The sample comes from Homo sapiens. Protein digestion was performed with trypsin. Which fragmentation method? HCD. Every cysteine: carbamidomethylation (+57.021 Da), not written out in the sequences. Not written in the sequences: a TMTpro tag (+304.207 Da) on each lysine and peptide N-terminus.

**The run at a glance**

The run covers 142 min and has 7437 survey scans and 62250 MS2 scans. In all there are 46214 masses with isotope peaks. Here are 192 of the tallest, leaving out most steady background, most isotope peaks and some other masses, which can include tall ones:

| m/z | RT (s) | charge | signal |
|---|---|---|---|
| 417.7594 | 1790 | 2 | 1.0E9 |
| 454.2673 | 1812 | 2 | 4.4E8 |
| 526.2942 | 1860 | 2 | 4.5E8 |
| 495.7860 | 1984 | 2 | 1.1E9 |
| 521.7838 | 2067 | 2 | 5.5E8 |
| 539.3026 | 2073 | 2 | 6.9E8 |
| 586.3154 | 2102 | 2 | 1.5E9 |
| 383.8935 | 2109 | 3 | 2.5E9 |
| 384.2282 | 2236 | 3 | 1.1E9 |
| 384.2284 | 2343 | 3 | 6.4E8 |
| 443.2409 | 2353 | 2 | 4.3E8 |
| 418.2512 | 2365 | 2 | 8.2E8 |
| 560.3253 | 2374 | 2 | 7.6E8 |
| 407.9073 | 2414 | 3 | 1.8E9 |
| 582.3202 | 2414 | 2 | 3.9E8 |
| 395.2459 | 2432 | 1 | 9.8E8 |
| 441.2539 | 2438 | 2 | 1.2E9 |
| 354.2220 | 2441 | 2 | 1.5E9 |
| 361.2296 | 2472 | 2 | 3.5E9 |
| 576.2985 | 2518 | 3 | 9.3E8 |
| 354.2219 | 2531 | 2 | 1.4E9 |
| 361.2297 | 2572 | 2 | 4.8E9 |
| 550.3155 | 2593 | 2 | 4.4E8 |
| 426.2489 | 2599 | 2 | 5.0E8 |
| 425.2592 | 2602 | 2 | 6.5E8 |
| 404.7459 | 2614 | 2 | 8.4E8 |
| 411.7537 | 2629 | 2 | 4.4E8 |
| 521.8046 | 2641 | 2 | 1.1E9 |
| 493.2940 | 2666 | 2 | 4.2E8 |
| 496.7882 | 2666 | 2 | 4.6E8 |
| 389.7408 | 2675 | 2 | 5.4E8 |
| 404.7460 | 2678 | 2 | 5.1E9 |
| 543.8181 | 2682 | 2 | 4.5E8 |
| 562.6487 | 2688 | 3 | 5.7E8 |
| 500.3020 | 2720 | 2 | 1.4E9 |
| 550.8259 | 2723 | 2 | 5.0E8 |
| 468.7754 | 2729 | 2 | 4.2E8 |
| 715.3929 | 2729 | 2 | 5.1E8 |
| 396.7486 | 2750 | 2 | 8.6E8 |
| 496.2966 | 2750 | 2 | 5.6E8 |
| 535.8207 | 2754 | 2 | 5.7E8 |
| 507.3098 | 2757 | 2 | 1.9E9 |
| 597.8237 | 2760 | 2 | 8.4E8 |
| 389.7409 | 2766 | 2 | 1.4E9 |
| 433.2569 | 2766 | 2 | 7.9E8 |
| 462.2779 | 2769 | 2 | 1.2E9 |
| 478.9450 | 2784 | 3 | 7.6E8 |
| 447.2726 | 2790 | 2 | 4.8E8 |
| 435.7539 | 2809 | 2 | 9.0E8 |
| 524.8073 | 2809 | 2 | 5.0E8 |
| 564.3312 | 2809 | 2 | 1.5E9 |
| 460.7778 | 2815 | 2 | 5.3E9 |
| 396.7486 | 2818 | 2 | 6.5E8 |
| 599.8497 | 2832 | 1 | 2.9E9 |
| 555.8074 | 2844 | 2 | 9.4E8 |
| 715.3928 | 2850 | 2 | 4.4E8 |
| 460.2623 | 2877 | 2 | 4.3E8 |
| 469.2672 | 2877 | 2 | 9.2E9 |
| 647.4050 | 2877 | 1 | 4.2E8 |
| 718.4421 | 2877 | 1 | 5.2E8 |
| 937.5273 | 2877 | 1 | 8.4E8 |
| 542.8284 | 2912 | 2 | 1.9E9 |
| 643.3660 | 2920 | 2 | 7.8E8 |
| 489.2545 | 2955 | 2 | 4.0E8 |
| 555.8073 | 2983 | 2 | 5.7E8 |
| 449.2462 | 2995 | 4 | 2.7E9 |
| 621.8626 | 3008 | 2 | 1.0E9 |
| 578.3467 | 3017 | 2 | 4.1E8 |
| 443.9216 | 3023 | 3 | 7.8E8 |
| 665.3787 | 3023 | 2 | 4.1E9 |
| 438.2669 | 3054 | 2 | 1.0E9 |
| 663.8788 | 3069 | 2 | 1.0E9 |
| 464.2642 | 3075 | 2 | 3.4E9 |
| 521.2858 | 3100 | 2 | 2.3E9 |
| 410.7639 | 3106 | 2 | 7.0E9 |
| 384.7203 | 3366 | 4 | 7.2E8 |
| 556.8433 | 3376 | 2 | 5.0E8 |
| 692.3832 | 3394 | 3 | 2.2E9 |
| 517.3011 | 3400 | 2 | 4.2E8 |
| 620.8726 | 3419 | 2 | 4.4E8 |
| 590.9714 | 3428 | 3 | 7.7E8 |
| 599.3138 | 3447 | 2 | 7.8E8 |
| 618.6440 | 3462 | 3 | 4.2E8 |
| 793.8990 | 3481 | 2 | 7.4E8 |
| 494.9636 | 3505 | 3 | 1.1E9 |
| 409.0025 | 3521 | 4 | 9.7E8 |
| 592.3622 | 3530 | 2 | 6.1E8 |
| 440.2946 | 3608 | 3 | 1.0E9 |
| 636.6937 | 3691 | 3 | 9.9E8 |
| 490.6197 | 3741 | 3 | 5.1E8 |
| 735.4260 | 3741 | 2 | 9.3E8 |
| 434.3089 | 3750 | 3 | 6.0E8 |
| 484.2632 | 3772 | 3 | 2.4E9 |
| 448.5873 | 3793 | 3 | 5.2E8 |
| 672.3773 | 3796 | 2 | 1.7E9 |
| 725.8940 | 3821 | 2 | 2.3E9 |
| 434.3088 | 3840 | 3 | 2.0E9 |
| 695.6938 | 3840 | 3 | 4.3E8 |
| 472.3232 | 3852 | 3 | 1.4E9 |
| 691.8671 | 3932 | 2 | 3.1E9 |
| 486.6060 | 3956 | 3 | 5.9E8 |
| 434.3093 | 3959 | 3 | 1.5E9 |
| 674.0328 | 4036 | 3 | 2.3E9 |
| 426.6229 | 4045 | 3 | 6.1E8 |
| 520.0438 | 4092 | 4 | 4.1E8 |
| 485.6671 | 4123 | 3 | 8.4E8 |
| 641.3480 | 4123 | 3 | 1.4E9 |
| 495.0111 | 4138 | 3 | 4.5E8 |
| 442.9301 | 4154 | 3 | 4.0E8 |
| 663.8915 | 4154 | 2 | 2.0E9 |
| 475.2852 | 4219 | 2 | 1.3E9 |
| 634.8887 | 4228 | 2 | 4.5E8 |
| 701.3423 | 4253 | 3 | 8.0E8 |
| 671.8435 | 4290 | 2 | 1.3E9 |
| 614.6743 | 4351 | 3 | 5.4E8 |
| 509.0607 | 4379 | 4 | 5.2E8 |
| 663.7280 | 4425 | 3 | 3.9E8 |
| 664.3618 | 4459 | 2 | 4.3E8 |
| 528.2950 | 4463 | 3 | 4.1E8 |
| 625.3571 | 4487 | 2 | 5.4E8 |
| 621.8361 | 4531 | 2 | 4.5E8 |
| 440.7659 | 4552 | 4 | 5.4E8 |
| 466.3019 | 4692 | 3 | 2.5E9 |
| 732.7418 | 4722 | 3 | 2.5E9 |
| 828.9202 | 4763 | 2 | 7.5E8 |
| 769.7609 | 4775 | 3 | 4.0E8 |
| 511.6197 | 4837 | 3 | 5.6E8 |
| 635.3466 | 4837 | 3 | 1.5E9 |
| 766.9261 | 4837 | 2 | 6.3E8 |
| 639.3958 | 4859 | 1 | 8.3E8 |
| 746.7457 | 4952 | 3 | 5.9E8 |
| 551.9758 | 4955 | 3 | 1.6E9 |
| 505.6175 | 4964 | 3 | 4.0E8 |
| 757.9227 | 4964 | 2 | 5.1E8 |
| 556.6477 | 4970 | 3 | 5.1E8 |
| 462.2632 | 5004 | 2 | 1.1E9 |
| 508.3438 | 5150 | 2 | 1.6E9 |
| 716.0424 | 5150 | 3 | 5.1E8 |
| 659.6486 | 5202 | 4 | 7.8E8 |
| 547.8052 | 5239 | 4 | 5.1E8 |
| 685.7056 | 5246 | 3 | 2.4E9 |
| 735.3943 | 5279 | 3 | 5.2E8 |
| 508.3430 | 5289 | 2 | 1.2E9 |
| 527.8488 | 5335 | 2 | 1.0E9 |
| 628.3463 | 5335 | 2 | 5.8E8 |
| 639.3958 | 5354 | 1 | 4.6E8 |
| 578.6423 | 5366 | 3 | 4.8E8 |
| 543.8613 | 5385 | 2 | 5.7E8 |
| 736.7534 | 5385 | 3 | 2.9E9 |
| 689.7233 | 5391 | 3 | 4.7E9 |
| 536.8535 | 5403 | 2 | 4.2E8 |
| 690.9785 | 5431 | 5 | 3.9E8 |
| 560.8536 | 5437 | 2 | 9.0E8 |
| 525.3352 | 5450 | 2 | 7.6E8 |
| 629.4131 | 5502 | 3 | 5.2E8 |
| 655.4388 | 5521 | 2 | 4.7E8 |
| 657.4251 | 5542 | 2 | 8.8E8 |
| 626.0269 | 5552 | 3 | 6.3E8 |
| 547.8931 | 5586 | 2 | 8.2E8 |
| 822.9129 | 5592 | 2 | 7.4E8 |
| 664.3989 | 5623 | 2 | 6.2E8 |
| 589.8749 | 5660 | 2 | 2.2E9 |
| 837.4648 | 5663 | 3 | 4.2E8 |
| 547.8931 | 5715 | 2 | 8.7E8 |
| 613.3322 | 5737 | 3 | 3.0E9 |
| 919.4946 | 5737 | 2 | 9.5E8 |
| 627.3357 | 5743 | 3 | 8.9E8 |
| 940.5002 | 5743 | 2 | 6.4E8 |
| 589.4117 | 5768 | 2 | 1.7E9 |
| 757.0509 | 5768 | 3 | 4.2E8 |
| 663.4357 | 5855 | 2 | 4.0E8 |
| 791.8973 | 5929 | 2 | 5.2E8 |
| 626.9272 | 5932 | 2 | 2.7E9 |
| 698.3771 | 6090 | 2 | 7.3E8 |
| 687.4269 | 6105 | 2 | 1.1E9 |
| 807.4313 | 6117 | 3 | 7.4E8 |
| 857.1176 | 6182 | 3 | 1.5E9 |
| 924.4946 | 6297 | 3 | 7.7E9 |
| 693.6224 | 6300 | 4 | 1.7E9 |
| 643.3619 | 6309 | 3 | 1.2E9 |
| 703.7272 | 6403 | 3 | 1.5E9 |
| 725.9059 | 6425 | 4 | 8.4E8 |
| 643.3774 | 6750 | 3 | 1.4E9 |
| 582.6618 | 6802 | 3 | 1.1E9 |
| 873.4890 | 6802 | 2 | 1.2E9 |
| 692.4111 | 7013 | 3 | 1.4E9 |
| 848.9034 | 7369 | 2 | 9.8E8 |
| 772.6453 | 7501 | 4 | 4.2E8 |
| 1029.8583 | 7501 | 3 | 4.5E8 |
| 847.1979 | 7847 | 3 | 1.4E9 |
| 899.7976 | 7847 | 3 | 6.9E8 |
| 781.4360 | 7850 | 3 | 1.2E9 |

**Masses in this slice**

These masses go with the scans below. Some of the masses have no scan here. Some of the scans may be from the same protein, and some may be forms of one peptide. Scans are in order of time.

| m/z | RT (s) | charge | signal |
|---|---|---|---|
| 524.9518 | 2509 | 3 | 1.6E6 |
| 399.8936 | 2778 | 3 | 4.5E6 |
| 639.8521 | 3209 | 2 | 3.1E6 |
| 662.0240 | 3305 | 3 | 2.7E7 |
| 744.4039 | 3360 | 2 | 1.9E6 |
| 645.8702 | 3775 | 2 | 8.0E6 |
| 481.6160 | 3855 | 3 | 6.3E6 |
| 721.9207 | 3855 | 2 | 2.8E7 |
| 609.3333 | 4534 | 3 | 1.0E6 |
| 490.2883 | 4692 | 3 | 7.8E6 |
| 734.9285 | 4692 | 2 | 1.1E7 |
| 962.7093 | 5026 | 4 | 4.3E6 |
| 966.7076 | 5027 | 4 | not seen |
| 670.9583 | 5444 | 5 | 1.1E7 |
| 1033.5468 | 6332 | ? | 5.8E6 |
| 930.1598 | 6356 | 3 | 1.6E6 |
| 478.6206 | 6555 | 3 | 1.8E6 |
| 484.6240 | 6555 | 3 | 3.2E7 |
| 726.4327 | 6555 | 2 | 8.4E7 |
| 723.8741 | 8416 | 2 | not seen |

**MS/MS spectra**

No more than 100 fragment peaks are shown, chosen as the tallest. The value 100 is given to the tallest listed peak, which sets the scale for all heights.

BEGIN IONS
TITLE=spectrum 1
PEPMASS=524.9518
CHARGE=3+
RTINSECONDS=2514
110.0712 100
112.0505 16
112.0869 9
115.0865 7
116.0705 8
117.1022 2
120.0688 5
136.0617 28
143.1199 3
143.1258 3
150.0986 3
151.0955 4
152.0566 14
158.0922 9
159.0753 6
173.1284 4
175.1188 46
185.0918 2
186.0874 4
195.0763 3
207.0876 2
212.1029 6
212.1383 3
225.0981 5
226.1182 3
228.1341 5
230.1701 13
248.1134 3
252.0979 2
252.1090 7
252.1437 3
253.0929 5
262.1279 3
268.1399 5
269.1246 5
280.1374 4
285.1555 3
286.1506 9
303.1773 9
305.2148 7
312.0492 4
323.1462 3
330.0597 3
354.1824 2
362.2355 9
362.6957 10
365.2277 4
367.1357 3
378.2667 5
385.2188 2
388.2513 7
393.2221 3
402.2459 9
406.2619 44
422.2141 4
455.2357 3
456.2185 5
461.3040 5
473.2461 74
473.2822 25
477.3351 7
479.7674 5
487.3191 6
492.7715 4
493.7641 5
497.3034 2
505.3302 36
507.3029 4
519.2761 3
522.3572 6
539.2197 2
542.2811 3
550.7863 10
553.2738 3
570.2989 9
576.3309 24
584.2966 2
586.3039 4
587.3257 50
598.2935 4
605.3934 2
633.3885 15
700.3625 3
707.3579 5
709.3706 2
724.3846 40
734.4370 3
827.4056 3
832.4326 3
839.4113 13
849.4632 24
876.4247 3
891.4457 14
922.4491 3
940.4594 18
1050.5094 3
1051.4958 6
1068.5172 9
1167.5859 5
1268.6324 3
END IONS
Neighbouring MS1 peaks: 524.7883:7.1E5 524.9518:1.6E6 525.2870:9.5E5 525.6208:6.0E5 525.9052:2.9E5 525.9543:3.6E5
Interpretation: TVQTDHNAVQR, probability 99%
From: AP-1 complex subunit gamma-1 (AP1G1, O43747)
Annotated peaks:
- y1, 175.1188
- y2, 303.1773
- y3, 402.2459
- y4, 473.2822
- y5, 587.3257
- y6, 724.3846
- y6++, 362.6957
- y7, 839.4113
- y8, 940.4594
- y9, 1068.5172
- y10, 1167.5859
- y10++, 584.2966
- b1, 406.2619
- b2, 505.3302
- b3, 633.3885
- b4, 734.4370
- b5, 849.4632
- b6++, 493.7641
- b7++, 550.7863
- b8++, 586.3039
- y1-NH3, 158.0922
- y2-NH3, 286.1506
- y3-NH3, 385.2188
- y5-NH3, 570.2989
- y6-NH3, 707.3579
- y6-NH3++, 354.1824
- y8-H2O, 922.4491
- y9-H2O, 1050.5094
- y9-NH3, 1051.4958
- b2-H2O, 487.3191
- b5-NH3, 832.4326
- a1, 378.2667
- a2, 477.3351
- a3, 605.3934
- precursor-NH3+++, 519.2761
- internal NA, 186.0874
- internal DH-CO, 225.0981
- internal VQ, 228.1341
- internal HN, 252.1090
- internal DH, 253.0929
- internal NAV, 285.1555
- internal HNA, 323.1462
- internal DHN, 367.1357
- internal HNAV, 422.2141
- imm(H), 110.0712
- imm(R-NH3), 112.0869
- cleaved tag, 305.2148

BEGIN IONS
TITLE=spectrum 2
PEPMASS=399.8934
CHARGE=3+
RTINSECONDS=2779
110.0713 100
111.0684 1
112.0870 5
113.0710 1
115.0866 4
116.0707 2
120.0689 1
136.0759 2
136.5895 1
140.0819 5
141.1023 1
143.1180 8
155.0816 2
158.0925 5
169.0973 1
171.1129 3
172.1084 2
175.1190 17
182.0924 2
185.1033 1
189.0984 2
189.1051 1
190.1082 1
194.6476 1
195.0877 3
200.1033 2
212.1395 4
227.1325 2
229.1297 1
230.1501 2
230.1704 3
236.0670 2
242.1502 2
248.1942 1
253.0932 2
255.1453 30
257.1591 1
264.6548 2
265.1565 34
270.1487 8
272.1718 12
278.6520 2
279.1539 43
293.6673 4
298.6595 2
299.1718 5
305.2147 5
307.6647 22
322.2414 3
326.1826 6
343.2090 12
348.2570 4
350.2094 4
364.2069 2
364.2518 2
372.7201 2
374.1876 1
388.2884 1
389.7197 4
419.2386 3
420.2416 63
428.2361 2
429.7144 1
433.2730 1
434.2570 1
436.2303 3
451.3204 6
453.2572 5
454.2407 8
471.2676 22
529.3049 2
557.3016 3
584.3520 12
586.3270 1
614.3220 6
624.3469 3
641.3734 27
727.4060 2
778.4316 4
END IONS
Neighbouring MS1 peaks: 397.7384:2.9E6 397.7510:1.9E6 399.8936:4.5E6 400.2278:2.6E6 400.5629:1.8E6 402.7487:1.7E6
Interpretation: DHGLQAPR, probability 99%
From: Isoform 2 of Myc-associated zinc finger protein (MAZ, P56270-2)
Annotated peaks:
- y1, 175.1190
- y2, 272.1718
- y2++, 136.5895
- y3, 343.2090
- y3++, 172.1084
- y4, 471.2676
- y5, 584.3520
- y6, 641.3734
- y7, 778.4316
- y7++, 389.7197
- b1, 420.2416
- b2, 557.3016
- b2++, 279.1539
- b3, 614.3220
- b3++, 307.6647
- b4, 727.4060
- b4++, 364.2069
- b5++, 428.2361
- y1-NH3, 158.0925
- y2-NH3, 255.1453
- y3-NH3, 326.1826
- y4-H2O, 453.2572
- y4-NH3, 454.2407
- y6-NH3, 624.3469
- b2-H2O++, 270.1487
- b3-H2O++, 298.6595
- a2, 529.3049
- a3, 586.3270
- internal AP-CO, 141.1023
- internal GL-CO, 143.1180
- internal AP, 169.0973
- internal GL, 171.1129
- internal HG, 195.0877
- internal QA, 200.1033
- internal LQ, 242.1502
- internal GLQ, 299.1718
- internal HGLQ, 436.2303
- imm(H), 110.0713
- imm(R-NH3), 112.0870
- cleaved tag, 305.2147

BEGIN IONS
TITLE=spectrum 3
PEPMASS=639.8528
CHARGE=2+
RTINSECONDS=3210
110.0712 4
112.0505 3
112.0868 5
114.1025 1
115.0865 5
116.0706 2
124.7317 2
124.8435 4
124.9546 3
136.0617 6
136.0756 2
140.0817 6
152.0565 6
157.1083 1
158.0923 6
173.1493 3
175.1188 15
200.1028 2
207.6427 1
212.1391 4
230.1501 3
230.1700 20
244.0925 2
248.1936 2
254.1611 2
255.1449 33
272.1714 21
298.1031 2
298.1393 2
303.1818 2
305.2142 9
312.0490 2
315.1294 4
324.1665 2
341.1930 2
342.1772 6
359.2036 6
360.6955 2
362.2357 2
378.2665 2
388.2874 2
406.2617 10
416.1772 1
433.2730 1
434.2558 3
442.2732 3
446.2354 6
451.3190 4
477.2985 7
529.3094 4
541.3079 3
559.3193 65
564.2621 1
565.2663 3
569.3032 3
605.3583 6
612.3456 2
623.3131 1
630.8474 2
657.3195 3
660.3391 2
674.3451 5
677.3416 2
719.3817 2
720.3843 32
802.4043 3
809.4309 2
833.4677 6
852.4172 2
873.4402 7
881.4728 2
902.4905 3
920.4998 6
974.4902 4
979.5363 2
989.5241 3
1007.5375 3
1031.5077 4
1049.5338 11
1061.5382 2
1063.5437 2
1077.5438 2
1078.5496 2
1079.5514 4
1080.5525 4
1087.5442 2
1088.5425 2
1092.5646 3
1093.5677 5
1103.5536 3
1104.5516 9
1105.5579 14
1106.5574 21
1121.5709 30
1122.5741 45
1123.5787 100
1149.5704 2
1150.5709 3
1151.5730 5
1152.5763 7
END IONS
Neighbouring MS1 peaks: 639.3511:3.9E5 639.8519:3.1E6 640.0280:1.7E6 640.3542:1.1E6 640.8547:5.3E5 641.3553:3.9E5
Interpretation: TAQDLSSPR, probability 99%
From: Probable ATP-dependent RNA helicase DDX20 (DDX20, Q9UHI6)
Annotated peaks:
- y1, 175.1188
- y2, 272.1714
- y3, 359.2036
- y4, 446.2354
- y5, 559.3193
- y6, 674.3451
- y7, 802.4043
- y8, 873.4402
- b1, 406.2617
- b2, 477.2985
- b3, 605.3583
- b4, 720.3843
- b5, 833.4677
- b6, 920.4998
- b7, 1007.5375
- y1-H2O, 157.1083
- y1-NH3, 158.0923
- y2-H2O, 254.1611
- y2-NH3, 255.1449
- y3-H2O, 341.1930
- y3-NH3, 342.1772
- y5-H2O, 541.3079
- y6-NH3, 657.3195
- b6-H2O, 902.4905
- b7-H2O, 989.5241
- a1, 378.2665
- a7, 979.5363
- precursor-H2O++, 630.8474
- internal AQD, 315.1294
- imm(R-NH3), 112.0868
- cleaved tag, 305.2142

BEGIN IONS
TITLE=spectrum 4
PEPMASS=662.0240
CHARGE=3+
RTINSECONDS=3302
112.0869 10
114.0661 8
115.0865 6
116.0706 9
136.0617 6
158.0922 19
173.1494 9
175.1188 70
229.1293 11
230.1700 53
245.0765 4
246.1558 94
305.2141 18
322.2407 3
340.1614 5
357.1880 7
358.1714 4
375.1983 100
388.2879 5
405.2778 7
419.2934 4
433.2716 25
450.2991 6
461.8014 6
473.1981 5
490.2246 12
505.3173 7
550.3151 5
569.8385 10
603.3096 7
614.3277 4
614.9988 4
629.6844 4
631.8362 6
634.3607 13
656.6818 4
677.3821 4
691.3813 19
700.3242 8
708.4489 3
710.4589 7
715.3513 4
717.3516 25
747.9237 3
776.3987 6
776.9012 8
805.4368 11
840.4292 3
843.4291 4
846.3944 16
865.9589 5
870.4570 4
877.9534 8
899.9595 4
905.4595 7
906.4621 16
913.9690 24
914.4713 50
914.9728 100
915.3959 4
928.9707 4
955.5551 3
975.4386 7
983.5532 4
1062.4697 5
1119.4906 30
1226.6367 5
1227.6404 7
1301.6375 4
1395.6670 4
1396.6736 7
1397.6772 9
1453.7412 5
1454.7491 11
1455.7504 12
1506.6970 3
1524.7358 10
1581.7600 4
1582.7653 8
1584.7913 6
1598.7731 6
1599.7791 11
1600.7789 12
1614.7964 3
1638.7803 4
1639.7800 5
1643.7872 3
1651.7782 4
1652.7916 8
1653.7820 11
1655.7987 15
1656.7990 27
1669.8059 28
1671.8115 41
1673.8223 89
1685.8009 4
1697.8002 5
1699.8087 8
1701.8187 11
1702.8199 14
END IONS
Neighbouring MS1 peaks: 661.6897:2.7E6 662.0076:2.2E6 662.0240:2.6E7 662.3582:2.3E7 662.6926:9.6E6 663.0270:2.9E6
Interpretation: QKGSEENLDEAR, probability 99%
From: Alpha-adducin (ADD1, P35611)
Annotated peaks:
- y1, 175.1188
- y2, 246.1558
- y3, 375.1983
- y4, 490.2246
- y5, 603.3096
- y6, 717.3516
- y7, 846.3944
- y8, 975.4386
- y9, 1062.4697
- y10, 1119.4906
- y11++, 776.3987
- b1, 433.2716
- b3++, 461.8014
- b4++, 505.3173
- b5++, 569.8385
- b6++, 634.3607
- b7++, 691.3813
- b8++, 747.9237
- b9++, 805.4368
- y1-NH3, 158.0922
- y2-NH3, 229.1293
- y3-H2O, 357.1880
- y3-NH3, 358.1714
- y4-NH3, 473.1981
- y6-NH3, 700.3242
- a1, 405.2778
- imm(R-NH3), 112.0869
- cleaved tag, 305.2141
- y11++ isotope, 776.9012

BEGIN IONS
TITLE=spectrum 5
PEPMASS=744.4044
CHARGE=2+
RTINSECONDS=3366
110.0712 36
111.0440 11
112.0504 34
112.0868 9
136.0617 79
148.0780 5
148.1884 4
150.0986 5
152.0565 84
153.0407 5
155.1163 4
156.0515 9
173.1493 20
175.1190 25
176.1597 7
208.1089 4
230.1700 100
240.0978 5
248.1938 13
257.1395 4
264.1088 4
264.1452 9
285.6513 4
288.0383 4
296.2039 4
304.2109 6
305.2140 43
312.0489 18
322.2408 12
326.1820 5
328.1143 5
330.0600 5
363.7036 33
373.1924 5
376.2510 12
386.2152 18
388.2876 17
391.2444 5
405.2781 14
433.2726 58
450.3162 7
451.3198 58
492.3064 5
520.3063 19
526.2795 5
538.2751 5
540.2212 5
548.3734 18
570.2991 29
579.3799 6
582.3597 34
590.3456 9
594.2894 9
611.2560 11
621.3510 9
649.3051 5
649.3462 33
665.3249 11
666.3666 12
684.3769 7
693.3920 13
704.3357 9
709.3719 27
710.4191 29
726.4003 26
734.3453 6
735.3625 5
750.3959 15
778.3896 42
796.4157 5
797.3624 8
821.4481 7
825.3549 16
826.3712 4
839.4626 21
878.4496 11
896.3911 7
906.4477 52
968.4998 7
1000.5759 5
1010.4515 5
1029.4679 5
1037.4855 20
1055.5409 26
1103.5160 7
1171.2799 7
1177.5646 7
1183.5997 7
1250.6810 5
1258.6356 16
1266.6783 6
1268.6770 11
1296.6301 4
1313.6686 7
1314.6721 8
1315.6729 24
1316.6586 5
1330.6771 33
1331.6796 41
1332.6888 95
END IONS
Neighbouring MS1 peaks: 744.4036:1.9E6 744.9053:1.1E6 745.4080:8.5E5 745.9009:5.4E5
Interpretation: QSEEQMK, probability 99%
From: Probable ATP-dependent RNA helicase DDX20 (DDX20, Q9UHI6)
Annotated peaks:
- y1, 451.3198
- y2, 582.3597
- y3, 710.4191
- y4, 839.4626
- y5, 968.4998
- y6, 1055.5409
- b1, 433.2726
- b2, 520.3063
- b3, 649.3462
- b4, 778.3896
- b5, 906.4477
- b6, 1037.4855
- y3-NH3, 693.3920
- y4-H2O, 821.4481
- a1, 405.2781
- a2, 492.3064
- a3, 621.3510
- a4, 750.3959
- a5, 878.4496
- cleaved tag, 305.2140

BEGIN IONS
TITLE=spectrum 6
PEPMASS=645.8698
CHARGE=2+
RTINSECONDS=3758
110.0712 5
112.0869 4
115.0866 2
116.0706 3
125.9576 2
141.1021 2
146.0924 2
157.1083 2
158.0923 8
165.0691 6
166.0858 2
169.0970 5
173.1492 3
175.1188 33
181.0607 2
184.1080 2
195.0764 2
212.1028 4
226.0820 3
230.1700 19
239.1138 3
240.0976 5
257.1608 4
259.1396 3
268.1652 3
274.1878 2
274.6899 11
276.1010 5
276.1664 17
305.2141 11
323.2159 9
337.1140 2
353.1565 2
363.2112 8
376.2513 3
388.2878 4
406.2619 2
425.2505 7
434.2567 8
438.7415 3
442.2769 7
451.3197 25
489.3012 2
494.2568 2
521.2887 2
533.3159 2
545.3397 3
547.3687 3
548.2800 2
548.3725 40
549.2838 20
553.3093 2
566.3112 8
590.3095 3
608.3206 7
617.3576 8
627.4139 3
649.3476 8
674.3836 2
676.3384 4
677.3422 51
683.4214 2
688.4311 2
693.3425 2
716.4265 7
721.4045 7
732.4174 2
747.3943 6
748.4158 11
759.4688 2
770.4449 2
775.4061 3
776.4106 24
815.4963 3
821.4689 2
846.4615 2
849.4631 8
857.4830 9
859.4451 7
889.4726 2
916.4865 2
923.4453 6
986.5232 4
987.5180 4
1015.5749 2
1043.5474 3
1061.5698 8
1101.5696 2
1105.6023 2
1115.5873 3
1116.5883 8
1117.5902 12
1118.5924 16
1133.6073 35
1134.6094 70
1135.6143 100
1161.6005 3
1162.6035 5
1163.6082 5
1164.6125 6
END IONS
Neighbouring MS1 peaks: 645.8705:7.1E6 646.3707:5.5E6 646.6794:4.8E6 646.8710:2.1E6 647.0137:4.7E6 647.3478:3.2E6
Interpretation: ESSLQPAVR, probability 90%
From: Alpha-1,3-mannosyl-glycoprotein 4-beta-N-acetylglucosaminyltransferase B (MGAT4B, Q9UQ53)
Annotated peaks:
- y1, 175.1188
- y2, 274.1878
- y4, 442.2769
- y6, 683.4214
- y7, 770.4449
- y8, 857.4830
- b1, 434.2567
- b2, 521.2887
- b3, 608.3206
- b4, 721.4045
- b5, 849.4631
- y1-H2O, 157.1083
- y1-NH3, 158.0923
- y2-NH3, 257.1608
- y4-NH3, 425.2505
- y5-NH3, 553.3093
- b3-H2O, 590.3095
- a1, 406.2619
- a5, 821.4689
- imm(R-NH3), 112.0869
- cleaved tag, 305.2141
Probable second peptide in the scan: EDQVM[+15.9949]QQNPPK, 3+, precursor 646.68. Ions: y1 451.3197, y2 548.3725, b2 549.2838, b3 677.3422, y4 759.4688, b4 776.4106, b5 923.4453

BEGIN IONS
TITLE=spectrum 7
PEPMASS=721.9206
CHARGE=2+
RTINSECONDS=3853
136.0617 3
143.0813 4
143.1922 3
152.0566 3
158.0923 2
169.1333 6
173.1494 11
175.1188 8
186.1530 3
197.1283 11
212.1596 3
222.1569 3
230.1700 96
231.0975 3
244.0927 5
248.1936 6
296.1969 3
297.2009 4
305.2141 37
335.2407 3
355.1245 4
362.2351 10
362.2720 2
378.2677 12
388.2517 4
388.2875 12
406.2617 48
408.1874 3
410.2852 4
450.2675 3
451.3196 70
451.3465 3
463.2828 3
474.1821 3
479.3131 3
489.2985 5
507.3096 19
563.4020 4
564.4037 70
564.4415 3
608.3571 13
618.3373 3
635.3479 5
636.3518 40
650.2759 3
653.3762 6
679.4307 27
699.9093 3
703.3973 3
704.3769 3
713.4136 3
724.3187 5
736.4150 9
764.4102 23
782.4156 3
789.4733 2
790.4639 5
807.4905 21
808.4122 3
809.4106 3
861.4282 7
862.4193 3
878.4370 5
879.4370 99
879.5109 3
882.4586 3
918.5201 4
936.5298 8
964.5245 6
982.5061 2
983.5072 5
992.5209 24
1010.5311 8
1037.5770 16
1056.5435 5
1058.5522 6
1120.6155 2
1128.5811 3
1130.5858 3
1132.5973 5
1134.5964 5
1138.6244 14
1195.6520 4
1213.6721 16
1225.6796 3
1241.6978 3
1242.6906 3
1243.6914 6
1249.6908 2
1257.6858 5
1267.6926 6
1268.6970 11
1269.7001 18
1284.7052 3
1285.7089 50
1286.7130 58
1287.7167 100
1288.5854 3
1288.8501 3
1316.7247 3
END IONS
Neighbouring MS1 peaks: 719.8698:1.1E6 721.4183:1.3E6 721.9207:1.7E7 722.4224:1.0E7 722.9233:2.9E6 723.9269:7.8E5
Interpretation: TTEQDLK, probability 99%
From: TAR DNA-binding protein 43 (TARDBP, Q13148)
Annotated peaks:
- y1, 451.3196
- y2, 564.4037
- y3, 679.4307
- y4, 807.4905
- y5, 936.5298
- y6, 1037.5770
- b1, 406.2617
- b2, 507.3096
- b3, 636.3518
- b4, 764.4102
- b5, 879.4370
- b6, 992.5209
- y4-H2O, 789.4733
- y4-NH3, 790.4639
- y5-H2O, 918.5201
- b2-H2O, 489.2985
- b3-H2O, 618.3373
- b5-H2O, 861.4282
- a1, 378.2677
- a2, 479.3131
- a3, 608.3571
- a4, 736.4150
- a6, 964.5245
- precursor-NH3++, 713.4136
- internal TE, 231.0975
- internal QD, 244.0927
- internal TEQD, 474.1821
- cleaved tag, 305.2141

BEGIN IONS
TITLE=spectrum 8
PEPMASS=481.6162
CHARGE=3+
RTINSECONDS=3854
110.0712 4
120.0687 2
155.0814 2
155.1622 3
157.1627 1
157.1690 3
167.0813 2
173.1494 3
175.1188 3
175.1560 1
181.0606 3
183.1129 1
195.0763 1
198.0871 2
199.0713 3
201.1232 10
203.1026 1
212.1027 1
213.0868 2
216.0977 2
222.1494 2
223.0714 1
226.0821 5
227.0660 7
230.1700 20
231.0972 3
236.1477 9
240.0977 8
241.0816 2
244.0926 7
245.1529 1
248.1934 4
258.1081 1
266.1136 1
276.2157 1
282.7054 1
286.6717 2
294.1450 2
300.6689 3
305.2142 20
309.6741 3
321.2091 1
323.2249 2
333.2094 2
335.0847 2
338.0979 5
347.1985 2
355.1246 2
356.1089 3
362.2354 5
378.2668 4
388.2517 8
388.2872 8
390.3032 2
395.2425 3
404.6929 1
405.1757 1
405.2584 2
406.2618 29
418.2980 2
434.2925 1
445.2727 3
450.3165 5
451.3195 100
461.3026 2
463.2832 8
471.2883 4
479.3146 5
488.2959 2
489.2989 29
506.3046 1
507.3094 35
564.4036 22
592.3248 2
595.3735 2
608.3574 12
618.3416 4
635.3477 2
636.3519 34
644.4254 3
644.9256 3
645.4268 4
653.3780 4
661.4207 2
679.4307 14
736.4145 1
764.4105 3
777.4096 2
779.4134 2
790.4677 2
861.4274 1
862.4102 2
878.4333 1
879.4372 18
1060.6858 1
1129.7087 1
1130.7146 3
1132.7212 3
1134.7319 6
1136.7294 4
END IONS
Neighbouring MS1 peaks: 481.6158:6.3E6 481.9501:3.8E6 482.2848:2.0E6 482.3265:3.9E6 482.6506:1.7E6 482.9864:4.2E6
The same neutral mass as scan 7, at another charge and at about the same time. Recurring here: that scan's b1, b2, b3, b4, b5, y1, y2 and y3.
Interpretation: TTEQDLK, probability 98%
From: TAR DNA-binding protein 43 (TARDBP, Q13148)
Annotated peaks:
- y1, 451.3195
- y2, 564.4036
- y2++, 282.7054
- y3, 679.4307
- b1, 406.2618
- b2, 507.3094
- b3, 636.3519
- b4, 764.4105
- b5, 879.4372
- y1-NH3, 434.2925
- y3-H2O, 661.4207
- y4-NH3, 790.4677
- y4-H2O++, 395.2425
- b2-H2O, 489.2989
- b3-H2O, 618.3416
- b5-H2O, 861.4274
- b5-NH3, 862.4102
- a1, 378.2668
- a2, 479.3146
- a3, 608.3574
- a4, 736.4145
- internal TE-CO, 203.1026
- internal TE-H2O, 213.0868
- internal QD-CO, 216.0977
- internal TE, 231.0972
- internal EQ-H2O, 240.0977
- internal QD, 244.0926
- internal EQ, 258.1081
- cleaved tag, 305.2142

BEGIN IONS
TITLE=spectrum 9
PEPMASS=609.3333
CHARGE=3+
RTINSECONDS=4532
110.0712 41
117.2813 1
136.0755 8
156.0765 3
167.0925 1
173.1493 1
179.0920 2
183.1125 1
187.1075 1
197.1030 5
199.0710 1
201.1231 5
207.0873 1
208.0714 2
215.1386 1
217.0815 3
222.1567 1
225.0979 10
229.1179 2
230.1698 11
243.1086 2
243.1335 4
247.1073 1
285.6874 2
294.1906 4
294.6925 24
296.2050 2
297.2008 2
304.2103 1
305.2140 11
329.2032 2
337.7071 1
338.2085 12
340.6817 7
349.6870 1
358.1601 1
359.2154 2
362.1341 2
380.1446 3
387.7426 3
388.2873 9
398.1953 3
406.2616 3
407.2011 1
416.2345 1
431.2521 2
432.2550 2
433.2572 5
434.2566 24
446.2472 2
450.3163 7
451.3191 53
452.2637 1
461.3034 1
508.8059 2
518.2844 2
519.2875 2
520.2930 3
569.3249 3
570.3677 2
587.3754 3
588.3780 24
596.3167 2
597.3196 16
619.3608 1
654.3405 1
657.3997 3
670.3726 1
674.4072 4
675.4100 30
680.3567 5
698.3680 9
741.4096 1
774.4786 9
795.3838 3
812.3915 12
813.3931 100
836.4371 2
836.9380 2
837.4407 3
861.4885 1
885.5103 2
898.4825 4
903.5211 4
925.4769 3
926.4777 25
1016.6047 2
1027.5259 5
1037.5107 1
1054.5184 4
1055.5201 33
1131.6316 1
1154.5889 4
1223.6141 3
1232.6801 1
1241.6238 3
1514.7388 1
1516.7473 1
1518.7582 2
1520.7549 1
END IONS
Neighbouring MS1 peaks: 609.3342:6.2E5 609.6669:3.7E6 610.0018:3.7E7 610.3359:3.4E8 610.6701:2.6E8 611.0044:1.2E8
Interpretation: unknown

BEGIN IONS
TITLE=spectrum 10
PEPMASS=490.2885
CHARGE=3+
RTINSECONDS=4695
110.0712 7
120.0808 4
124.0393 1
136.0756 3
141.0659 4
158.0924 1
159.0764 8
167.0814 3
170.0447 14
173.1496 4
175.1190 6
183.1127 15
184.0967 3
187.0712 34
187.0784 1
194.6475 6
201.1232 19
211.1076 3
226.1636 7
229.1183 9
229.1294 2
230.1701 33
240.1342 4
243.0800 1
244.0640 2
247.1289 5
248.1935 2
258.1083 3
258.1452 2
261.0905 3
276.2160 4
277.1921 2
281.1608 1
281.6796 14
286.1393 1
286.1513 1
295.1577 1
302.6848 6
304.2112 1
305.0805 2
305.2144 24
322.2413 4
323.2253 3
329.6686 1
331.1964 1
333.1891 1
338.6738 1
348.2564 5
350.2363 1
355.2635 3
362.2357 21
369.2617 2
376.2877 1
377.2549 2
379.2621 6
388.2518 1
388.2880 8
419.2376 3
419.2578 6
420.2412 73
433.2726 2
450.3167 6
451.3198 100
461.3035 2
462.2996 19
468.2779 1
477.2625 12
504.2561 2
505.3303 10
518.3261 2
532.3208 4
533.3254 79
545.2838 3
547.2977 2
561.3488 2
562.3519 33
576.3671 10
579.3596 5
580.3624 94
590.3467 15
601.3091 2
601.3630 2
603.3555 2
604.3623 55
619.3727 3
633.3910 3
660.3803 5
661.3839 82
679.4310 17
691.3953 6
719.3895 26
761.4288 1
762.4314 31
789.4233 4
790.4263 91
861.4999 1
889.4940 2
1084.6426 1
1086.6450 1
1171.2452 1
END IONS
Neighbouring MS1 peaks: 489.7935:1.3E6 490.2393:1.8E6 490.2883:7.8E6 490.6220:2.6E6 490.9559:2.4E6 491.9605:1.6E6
Interpretation: DLAGEVEK, probability 99%
From: AP-1 complex subunit gamma-1 (AP1G1, O43747)
Annotated peaks:
- y1, 451.3198
- y1++, 226.1636
- y2, 580.3624
- y3, 679.4310
- b1, 420.2412
- b2, 533.3254
- b3, 604.3623
- b4, 661.3839
- b5, 790.4263
- b6, 889.4940
- y2-H2O, 562.3519
- y2-H2O++, 281.6796
- a2, 505.3303
- a3, 576.3671
- a4, 633.3910
- a5, 762.4314
- a6, 861.4999
- internal GE-CO, 159.0764
- internal GE, 187.0712
- internal EV-CO, 201.1232
- internal EV-H2O, 211.1076
- internal EV, 229.1183
- internal AGE, 258.1083
- internal GEV, 286.1393
- cleaved tag, 305.2144

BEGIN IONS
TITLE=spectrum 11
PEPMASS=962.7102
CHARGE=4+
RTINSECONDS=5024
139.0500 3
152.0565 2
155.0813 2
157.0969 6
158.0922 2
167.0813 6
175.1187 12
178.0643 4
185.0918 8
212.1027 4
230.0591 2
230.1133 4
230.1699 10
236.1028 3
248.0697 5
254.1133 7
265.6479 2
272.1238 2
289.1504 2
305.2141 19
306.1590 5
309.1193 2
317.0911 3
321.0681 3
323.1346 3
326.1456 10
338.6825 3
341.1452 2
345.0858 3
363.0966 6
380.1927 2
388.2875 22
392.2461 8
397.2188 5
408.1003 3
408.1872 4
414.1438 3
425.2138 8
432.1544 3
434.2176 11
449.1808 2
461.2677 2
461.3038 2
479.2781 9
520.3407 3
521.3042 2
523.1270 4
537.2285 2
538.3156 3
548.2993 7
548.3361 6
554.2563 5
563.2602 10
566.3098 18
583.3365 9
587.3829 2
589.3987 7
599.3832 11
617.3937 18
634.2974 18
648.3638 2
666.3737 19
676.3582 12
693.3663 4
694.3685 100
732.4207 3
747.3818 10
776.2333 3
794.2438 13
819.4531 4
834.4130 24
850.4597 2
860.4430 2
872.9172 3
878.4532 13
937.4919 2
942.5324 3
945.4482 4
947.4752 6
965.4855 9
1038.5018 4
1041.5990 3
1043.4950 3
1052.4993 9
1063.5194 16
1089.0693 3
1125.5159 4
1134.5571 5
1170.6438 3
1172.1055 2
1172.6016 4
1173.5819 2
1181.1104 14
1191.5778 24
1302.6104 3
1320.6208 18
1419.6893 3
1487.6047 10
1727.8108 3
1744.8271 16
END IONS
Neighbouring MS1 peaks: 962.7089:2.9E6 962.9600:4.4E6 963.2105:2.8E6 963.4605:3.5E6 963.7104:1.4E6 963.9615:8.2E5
Interpretation: SSSQPSSCCSDPSKPGGNVEGATQSLAEQMR, probability 99%
From: Sequestosome-1 (SQSTM1, Q13501)
Annotated peaks:
- y1, 175.1187
- y2, 306.1590
- y3, 434.2176
- y4, 563.2602
- y5, 634.2974
- y6, 747.3818
- y7, 834.4130
- y9, 1063.5194
- y10, 1134.5571
- y11, 1191.5778
- y12, 1320.6208
- y13, 1419.6893
- y17, 1744.8271
- y17++, 872.9172
- y18++, 1089.0693
- y20++, 1181.1104
- b1, 392.2461
- b2, 479.2781
- b3, 566.3098
- b4, 694.3685
- b6, 878.4532
- b7, 965.4855
- b8, 1125.5159
- b11, 1487.6047
- b14++, 1052.4993
- y1-NH3, 158.0922
- y8-NH3, 945.4482
- y12-H2O, 1302.6104
- y17-NH3, 1727.8108
- y20-H2O++, 1172.1055
- y20-NH3++, 1172.6016
- b2-H2O, 461.2677
- b3-H2O, 548.2993
- b4-H2O, 676.3582
- b6-H2O, 860.4430
- b7-H2O, 947.4752
- b14-H2O++, 1043.4950
- a3, 538.3156
- a4, 666.3737
- a6, 850.4597
- a7, 937.4919
- internal PG, 155.0813
- internal PS-CO, 157.0969
- internal PS-H2O, 167.0813
- internal PS, 185.0918
- internal PGG, 212.1027
- internal SC-H2O, 230.0591
- internal TQ, 230.1133
- internal SC, 248.0697
- internal PSS-H2O, 254.1133
- internal PSS, 272.1238
- internal CC, 321.0681
- internal PGGN, 326.1456
- internal CSD-H2O, 345.0858
- internal CSD, 363.0966
- internal SCC, 408.1003
- internal PGGNV, 425.2138
- internal PSSC, 432.1544
- internal SK, 520.3407
- internal CCSD, 523.1270
- internal PGGNVE, 554.2563
- internal KPG, 587.3829
- internal PSK-H2O, 599.3832
- internal PSK, 617.3937
- internal DPSK, 732.4207
- cleaved tag, 305.2141

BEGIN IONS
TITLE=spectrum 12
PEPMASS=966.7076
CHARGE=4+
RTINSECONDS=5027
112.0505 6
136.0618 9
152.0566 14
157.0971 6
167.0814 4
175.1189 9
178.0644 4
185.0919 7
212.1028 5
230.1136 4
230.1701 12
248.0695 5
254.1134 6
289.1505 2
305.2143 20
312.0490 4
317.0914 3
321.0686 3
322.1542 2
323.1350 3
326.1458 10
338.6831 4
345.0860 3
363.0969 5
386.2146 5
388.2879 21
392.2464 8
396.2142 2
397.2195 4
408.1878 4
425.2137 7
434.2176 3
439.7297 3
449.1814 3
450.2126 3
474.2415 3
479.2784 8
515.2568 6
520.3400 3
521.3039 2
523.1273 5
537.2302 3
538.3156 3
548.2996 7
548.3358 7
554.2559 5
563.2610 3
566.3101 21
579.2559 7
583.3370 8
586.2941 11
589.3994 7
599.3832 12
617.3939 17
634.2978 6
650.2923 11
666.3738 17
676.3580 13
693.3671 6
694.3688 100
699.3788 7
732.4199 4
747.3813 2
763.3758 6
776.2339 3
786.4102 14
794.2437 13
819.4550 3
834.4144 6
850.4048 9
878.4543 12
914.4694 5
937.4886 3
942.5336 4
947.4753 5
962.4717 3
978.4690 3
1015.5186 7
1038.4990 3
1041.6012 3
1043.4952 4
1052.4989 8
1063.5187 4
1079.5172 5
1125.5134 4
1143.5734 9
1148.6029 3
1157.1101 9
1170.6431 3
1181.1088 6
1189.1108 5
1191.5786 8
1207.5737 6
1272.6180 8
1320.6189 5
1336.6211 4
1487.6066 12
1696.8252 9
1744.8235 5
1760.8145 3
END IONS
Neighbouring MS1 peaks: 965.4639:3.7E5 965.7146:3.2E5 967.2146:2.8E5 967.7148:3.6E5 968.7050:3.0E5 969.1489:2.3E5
Against scan 11, this peptide measures about 15.99 Da heavier. The peaks in common include that scan's b2, b3, b4, b6, b8, b11, b14++ and y1. Shifted by that mass: scan 11's y2 to 322.1542, y3 to 450.2126, y4 to 579.2559, y5 to 650.2923, y6 to 763.3758.
Interpretation: SSSQPSSCCSDPSKPGGNVEGATQSLAEQM[+15.9949]R, probability 99%
From: Sequestosome-1 (SQSTM1, Q13501)
Annotated peaks:
- y1, 175.1189
- y2, 322.1542
- y3, 450.2126
- y4, 579.2559
- y5, 650.2923
- y6, 763.3758
- y7, 850.4048
- y8, 978.4690
- y9, 1079.5172
- y11, 1207.5737
- y12, 1336.6211
- y17, 1760.8145
- y20++, 1189.1108
- b1, 392.2464
- b2, 479.2784
- b3, 566.3101
- b4, 694.3688
- b6, 878.4543
- b8, 1125.5134
- b11, 1487.6066
- b14++, 1052.4989
- y3-CH4SO, 386.2146
- y4-CH4SO, 515.2568
- y5-CH4SO, 586.2941
- y6-CH4SO, 699.3788
- y7-CH4SO, 786.4102
- y8-CH4SO, 914.4694
- y9-CH4SO, 1015.5186
- y11-CH4SO, 1143.5734
- y12-CH4SO, 1272.6180
- y17-CH4SO, 1696.8252
- y20-CH4SO++, 1157.1101
- b3-H2O, 548.2996
- b4-H2O, 676.3580
- b7-H2O, 947.4753
- b14-H2O++, 1043.4952
- b20-NH3++, 1320.6189
- a3, 538.3156
- a4, 666.3738
- internal PGG, 212.1028
- internal GAT, 230.1136
- internal PGGN, 326.1458
- internal CSD-H2O, 345.0860
- internal CSD, 363.0969
- internal PGGNV, 425.2137
- internal CCSD, 523.1273
- internal PGGNVE, 554.2559
- internal PSK-H2O, 599.3832
- internal PSK, 617.3939
- internal DPSK, 732.4199
- cleaved tag, 305.2143

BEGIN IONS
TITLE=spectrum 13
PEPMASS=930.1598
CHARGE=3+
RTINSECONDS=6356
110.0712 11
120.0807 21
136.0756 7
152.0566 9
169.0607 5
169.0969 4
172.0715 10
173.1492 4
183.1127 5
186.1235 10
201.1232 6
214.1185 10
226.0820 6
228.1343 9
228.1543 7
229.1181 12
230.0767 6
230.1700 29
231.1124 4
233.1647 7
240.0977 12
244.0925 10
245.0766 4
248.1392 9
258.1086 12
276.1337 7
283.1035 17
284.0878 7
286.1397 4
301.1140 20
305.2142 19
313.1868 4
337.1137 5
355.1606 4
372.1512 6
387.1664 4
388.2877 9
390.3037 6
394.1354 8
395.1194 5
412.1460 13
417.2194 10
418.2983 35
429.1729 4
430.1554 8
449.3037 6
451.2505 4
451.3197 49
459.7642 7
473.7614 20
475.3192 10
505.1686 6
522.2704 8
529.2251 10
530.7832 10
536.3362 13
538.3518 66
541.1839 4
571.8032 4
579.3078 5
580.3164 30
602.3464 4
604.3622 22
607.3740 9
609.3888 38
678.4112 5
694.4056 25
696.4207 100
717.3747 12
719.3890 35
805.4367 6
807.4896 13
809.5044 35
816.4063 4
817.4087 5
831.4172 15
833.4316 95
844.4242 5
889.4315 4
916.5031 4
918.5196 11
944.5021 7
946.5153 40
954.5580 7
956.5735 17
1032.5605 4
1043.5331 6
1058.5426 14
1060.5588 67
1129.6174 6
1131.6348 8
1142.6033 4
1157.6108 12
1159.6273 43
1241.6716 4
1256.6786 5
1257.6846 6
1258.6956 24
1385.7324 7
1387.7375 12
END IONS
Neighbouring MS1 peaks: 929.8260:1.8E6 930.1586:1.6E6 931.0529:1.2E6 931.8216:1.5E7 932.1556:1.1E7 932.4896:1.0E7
Interpretation: not identified

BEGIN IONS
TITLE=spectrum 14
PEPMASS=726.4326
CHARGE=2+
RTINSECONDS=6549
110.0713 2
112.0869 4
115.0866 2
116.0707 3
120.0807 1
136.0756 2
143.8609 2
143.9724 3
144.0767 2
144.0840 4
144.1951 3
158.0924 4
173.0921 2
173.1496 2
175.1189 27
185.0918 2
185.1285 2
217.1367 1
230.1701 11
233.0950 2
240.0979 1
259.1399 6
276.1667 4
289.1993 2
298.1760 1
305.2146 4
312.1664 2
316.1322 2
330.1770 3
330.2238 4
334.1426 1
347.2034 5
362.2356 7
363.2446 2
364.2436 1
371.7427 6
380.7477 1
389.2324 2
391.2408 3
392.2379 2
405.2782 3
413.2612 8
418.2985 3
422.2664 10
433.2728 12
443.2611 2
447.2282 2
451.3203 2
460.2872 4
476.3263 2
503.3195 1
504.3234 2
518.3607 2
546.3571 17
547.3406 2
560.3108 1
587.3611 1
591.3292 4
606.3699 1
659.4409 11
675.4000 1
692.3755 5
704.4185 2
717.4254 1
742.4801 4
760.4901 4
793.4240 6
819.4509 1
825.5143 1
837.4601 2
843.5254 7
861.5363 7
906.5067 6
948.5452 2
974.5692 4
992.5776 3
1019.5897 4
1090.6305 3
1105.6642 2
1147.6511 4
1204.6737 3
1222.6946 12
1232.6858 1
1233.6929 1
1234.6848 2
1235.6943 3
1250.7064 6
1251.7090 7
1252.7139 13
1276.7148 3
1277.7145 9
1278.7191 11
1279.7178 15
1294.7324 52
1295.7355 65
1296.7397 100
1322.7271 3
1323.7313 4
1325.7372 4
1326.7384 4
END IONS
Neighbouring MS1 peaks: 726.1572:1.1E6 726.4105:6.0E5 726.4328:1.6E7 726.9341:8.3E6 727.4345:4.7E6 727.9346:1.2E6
Interpretation: GAILTTMLATR, probability 99%
From: Calcium/calmodulin-dependent protein kinase type II subunit beta (CAMK2B, Q13554) (or a close relative)
Annotated peaks:
- y1, 175.1189
- y2, 276.1667
- y3, 347.2034
- y4, 460.2872
- y5, 591.3292
- y6, 692.3755
- y7, 793.4240
- y8, 906.5067
- y9, 1019.5897
- y10, 1090.6305
- b1, 362.2356
- b2, 433.2728
- b3, 546.3571
- b4, 659.4409
- b5, 760.4901
- b6, 861.5363
- b7, 992.5776
- b8, 1105.6642
- y1-NH3, 158.0924
- y2-NH3, 259.1399
- y3-NH3, 330.1770
- y4-NH3, 443.2611
- b5-H2O, 742.4801
- b6-H2O, 843.5254
- b7-H2O, 974.5692
- a2, 405.2782
- a3, 518.3607
- precursor-H2O++, 717.4254
- internal TTM-H2O, 316.1322
- internal TTM, 334.1426
- internal LTTM, 447.2282
- imm(R-NH3), 112.0869
- cleaved tag, 305.2146

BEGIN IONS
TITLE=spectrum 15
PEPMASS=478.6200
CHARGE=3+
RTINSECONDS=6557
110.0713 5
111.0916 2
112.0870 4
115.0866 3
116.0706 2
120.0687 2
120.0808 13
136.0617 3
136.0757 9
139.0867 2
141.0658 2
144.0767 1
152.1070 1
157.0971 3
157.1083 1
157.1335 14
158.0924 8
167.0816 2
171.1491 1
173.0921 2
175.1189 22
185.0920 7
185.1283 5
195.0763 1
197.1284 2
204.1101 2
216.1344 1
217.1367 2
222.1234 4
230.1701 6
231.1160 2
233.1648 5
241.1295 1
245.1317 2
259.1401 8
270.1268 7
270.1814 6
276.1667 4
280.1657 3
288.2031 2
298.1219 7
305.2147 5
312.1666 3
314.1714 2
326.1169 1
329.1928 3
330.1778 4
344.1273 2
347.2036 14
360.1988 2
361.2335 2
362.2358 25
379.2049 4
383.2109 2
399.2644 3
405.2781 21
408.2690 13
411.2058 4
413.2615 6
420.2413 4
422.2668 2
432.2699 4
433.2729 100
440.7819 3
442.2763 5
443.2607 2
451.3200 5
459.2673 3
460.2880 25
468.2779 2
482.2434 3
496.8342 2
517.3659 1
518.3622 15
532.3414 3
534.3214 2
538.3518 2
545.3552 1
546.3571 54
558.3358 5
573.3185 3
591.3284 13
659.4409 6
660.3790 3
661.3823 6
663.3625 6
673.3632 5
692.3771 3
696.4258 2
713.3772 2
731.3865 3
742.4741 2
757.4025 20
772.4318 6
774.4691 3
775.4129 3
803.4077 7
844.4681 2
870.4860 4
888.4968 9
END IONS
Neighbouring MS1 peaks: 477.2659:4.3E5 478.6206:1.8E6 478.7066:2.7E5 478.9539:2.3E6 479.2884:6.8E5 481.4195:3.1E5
Compared with scan 14, the neutral mass is about 18.01 Da lighter. Shared peaks include scan 14's b3, b4, y1, y2, y3, y4, y5 and y6. Shifted by that mass: scan 14's b5 to 742.4741, y7 to 775.4129, y8 to 888.4968.
Interpretation: GAILT[-18.0106]TMLATR, probability 85%; alternatively GAILTT[-18.0106]MLATR, probability 5%
Localization is not certain.
From: Calcium/calmodulin-dependent protein kinase type II subunit beta (CAMK2B, Q13554) (or a close relative)
Annotated peaks, taking the likeliest candidate:
- y1, 175.1189
- y2, 276.1667
- y3, 347.2036
- y4, 460.2880
- y5, 591.3284
- y6, 692.3771
- y7, 775.4129
- y8, 888.4968
- b1, 362.2358
- b2, 433.2729
- b3, 546.3571
- b4, 659.4409
- b5, 742.4741
- y1-H2O, 157.1083
- y1-NH3, 158.0924
- y2-NH3, 259.1401
- y3-H2O, 329.1928
- y3-NH3, 330.1778
- y4-H2O, 442.2763
- y4-NH3, 443.2607
- y5-H2O, 573.3185
- y7-H2O, 757.4025
- y7-H2O++, 379.2049
- y8-H2O, 870.4860
- a2, 405.2781
- a3, 518.3622
- internal T[-18.0106]T-CO, 157.0971
- internal AI-CO, 157.1335
- internal T[-18.0106]T-H2O, 167.0816
- internal AT, 173.0921
- internal T[-18.0106]T, 185.0920
- internal AI, 185.1283
- internal LT[-18.0106], 197.1284
- internal ML-CO, 217.1367
- internal ML, 245.1317
- imm(R-NH3), 112.0870
- cleaved tag, 305.2147

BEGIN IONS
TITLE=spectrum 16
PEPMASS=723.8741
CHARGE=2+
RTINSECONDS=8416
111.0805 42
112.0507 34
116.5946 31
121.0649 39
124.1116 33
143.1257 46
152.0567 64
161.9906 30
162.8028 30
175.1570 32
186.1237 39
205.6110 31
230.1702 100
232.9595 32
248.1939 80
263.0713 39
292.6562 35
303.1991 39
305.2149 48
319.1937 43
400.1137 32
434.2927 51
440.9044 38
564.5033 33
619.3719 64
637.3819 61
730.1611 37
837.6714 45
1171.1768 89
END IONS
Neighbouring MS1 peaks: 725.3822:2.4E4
Interpretation: no confident match

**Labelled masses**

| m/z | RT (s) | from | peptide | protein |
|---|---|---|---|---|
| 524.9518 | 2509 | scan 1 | TVQTDHNAVQR | AP1G1 |
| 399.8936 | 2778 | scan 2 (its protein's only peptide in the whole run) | DHGLQAPR | MAZ (rests on one peptide) |
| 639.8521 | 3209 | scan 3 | TAQDLSSPR | DDX20 |
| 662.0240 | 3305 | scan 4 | QKGSEENLDEAR | ADD1 |
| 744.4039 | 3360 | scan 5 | QSEEQMK | DDX20 |
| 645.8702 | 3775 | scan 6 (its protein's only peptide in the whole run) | ESSLQPAVR | MGAT4B (rests on one peptide) |
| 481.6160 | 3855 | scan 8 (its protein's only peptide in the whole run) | TTEQDLK | TARDBP (rests on one peptide) |
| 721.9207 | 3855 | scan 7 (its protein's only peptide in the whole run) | TTEQDLK | TARDBP (rests on one peptide) |
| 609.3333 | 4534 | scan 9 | no label | - |
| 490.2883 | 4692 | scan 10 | DLAGEVEK | AP1G1 |
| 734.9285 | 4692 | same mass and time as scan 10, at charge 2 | DLAGEVEK | AP1G1 |
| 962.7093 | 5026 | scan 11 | SSSQPSSCCSDPSKPGGNVEGATQSLAEQMR | SQSTM1 |
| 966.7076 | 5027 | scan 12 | SSSQPSSCCSDPSKPGGNVEGATQSLAEQM[+15.9949]R | SQSTM1 |
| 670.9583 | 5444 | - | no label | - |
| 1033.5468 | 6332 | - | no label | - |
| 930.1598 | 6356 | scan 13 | no label | - |
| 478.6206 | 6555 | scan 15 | GAILT[-18.0106]TMLATR (site uncertain) | CAMK2B (or a close relative) |
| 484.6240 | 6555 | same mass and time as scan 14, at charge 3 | GAILTTMLATR | CAMK2B (or a close relative) |
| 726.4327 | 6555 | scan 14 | GAILTTMLATR | CAMK2B (or a close relative) |
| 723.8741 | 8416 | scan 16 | no label | - |

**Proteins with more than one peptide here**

- Scans 1 and 10: 2 peptides of AP-1 complex subunit gamma-1 (AP1G1, O43747). These scans cover residues 137-144 and 335-345 of its 822 residues.
- Scans 3 and 5: 2 peptides of Probable ATP-dependent RNA helicase DDX20 (DDX20, Q9UHI6). These scans cover residues 42-50 and 541-547 of its 824 residues.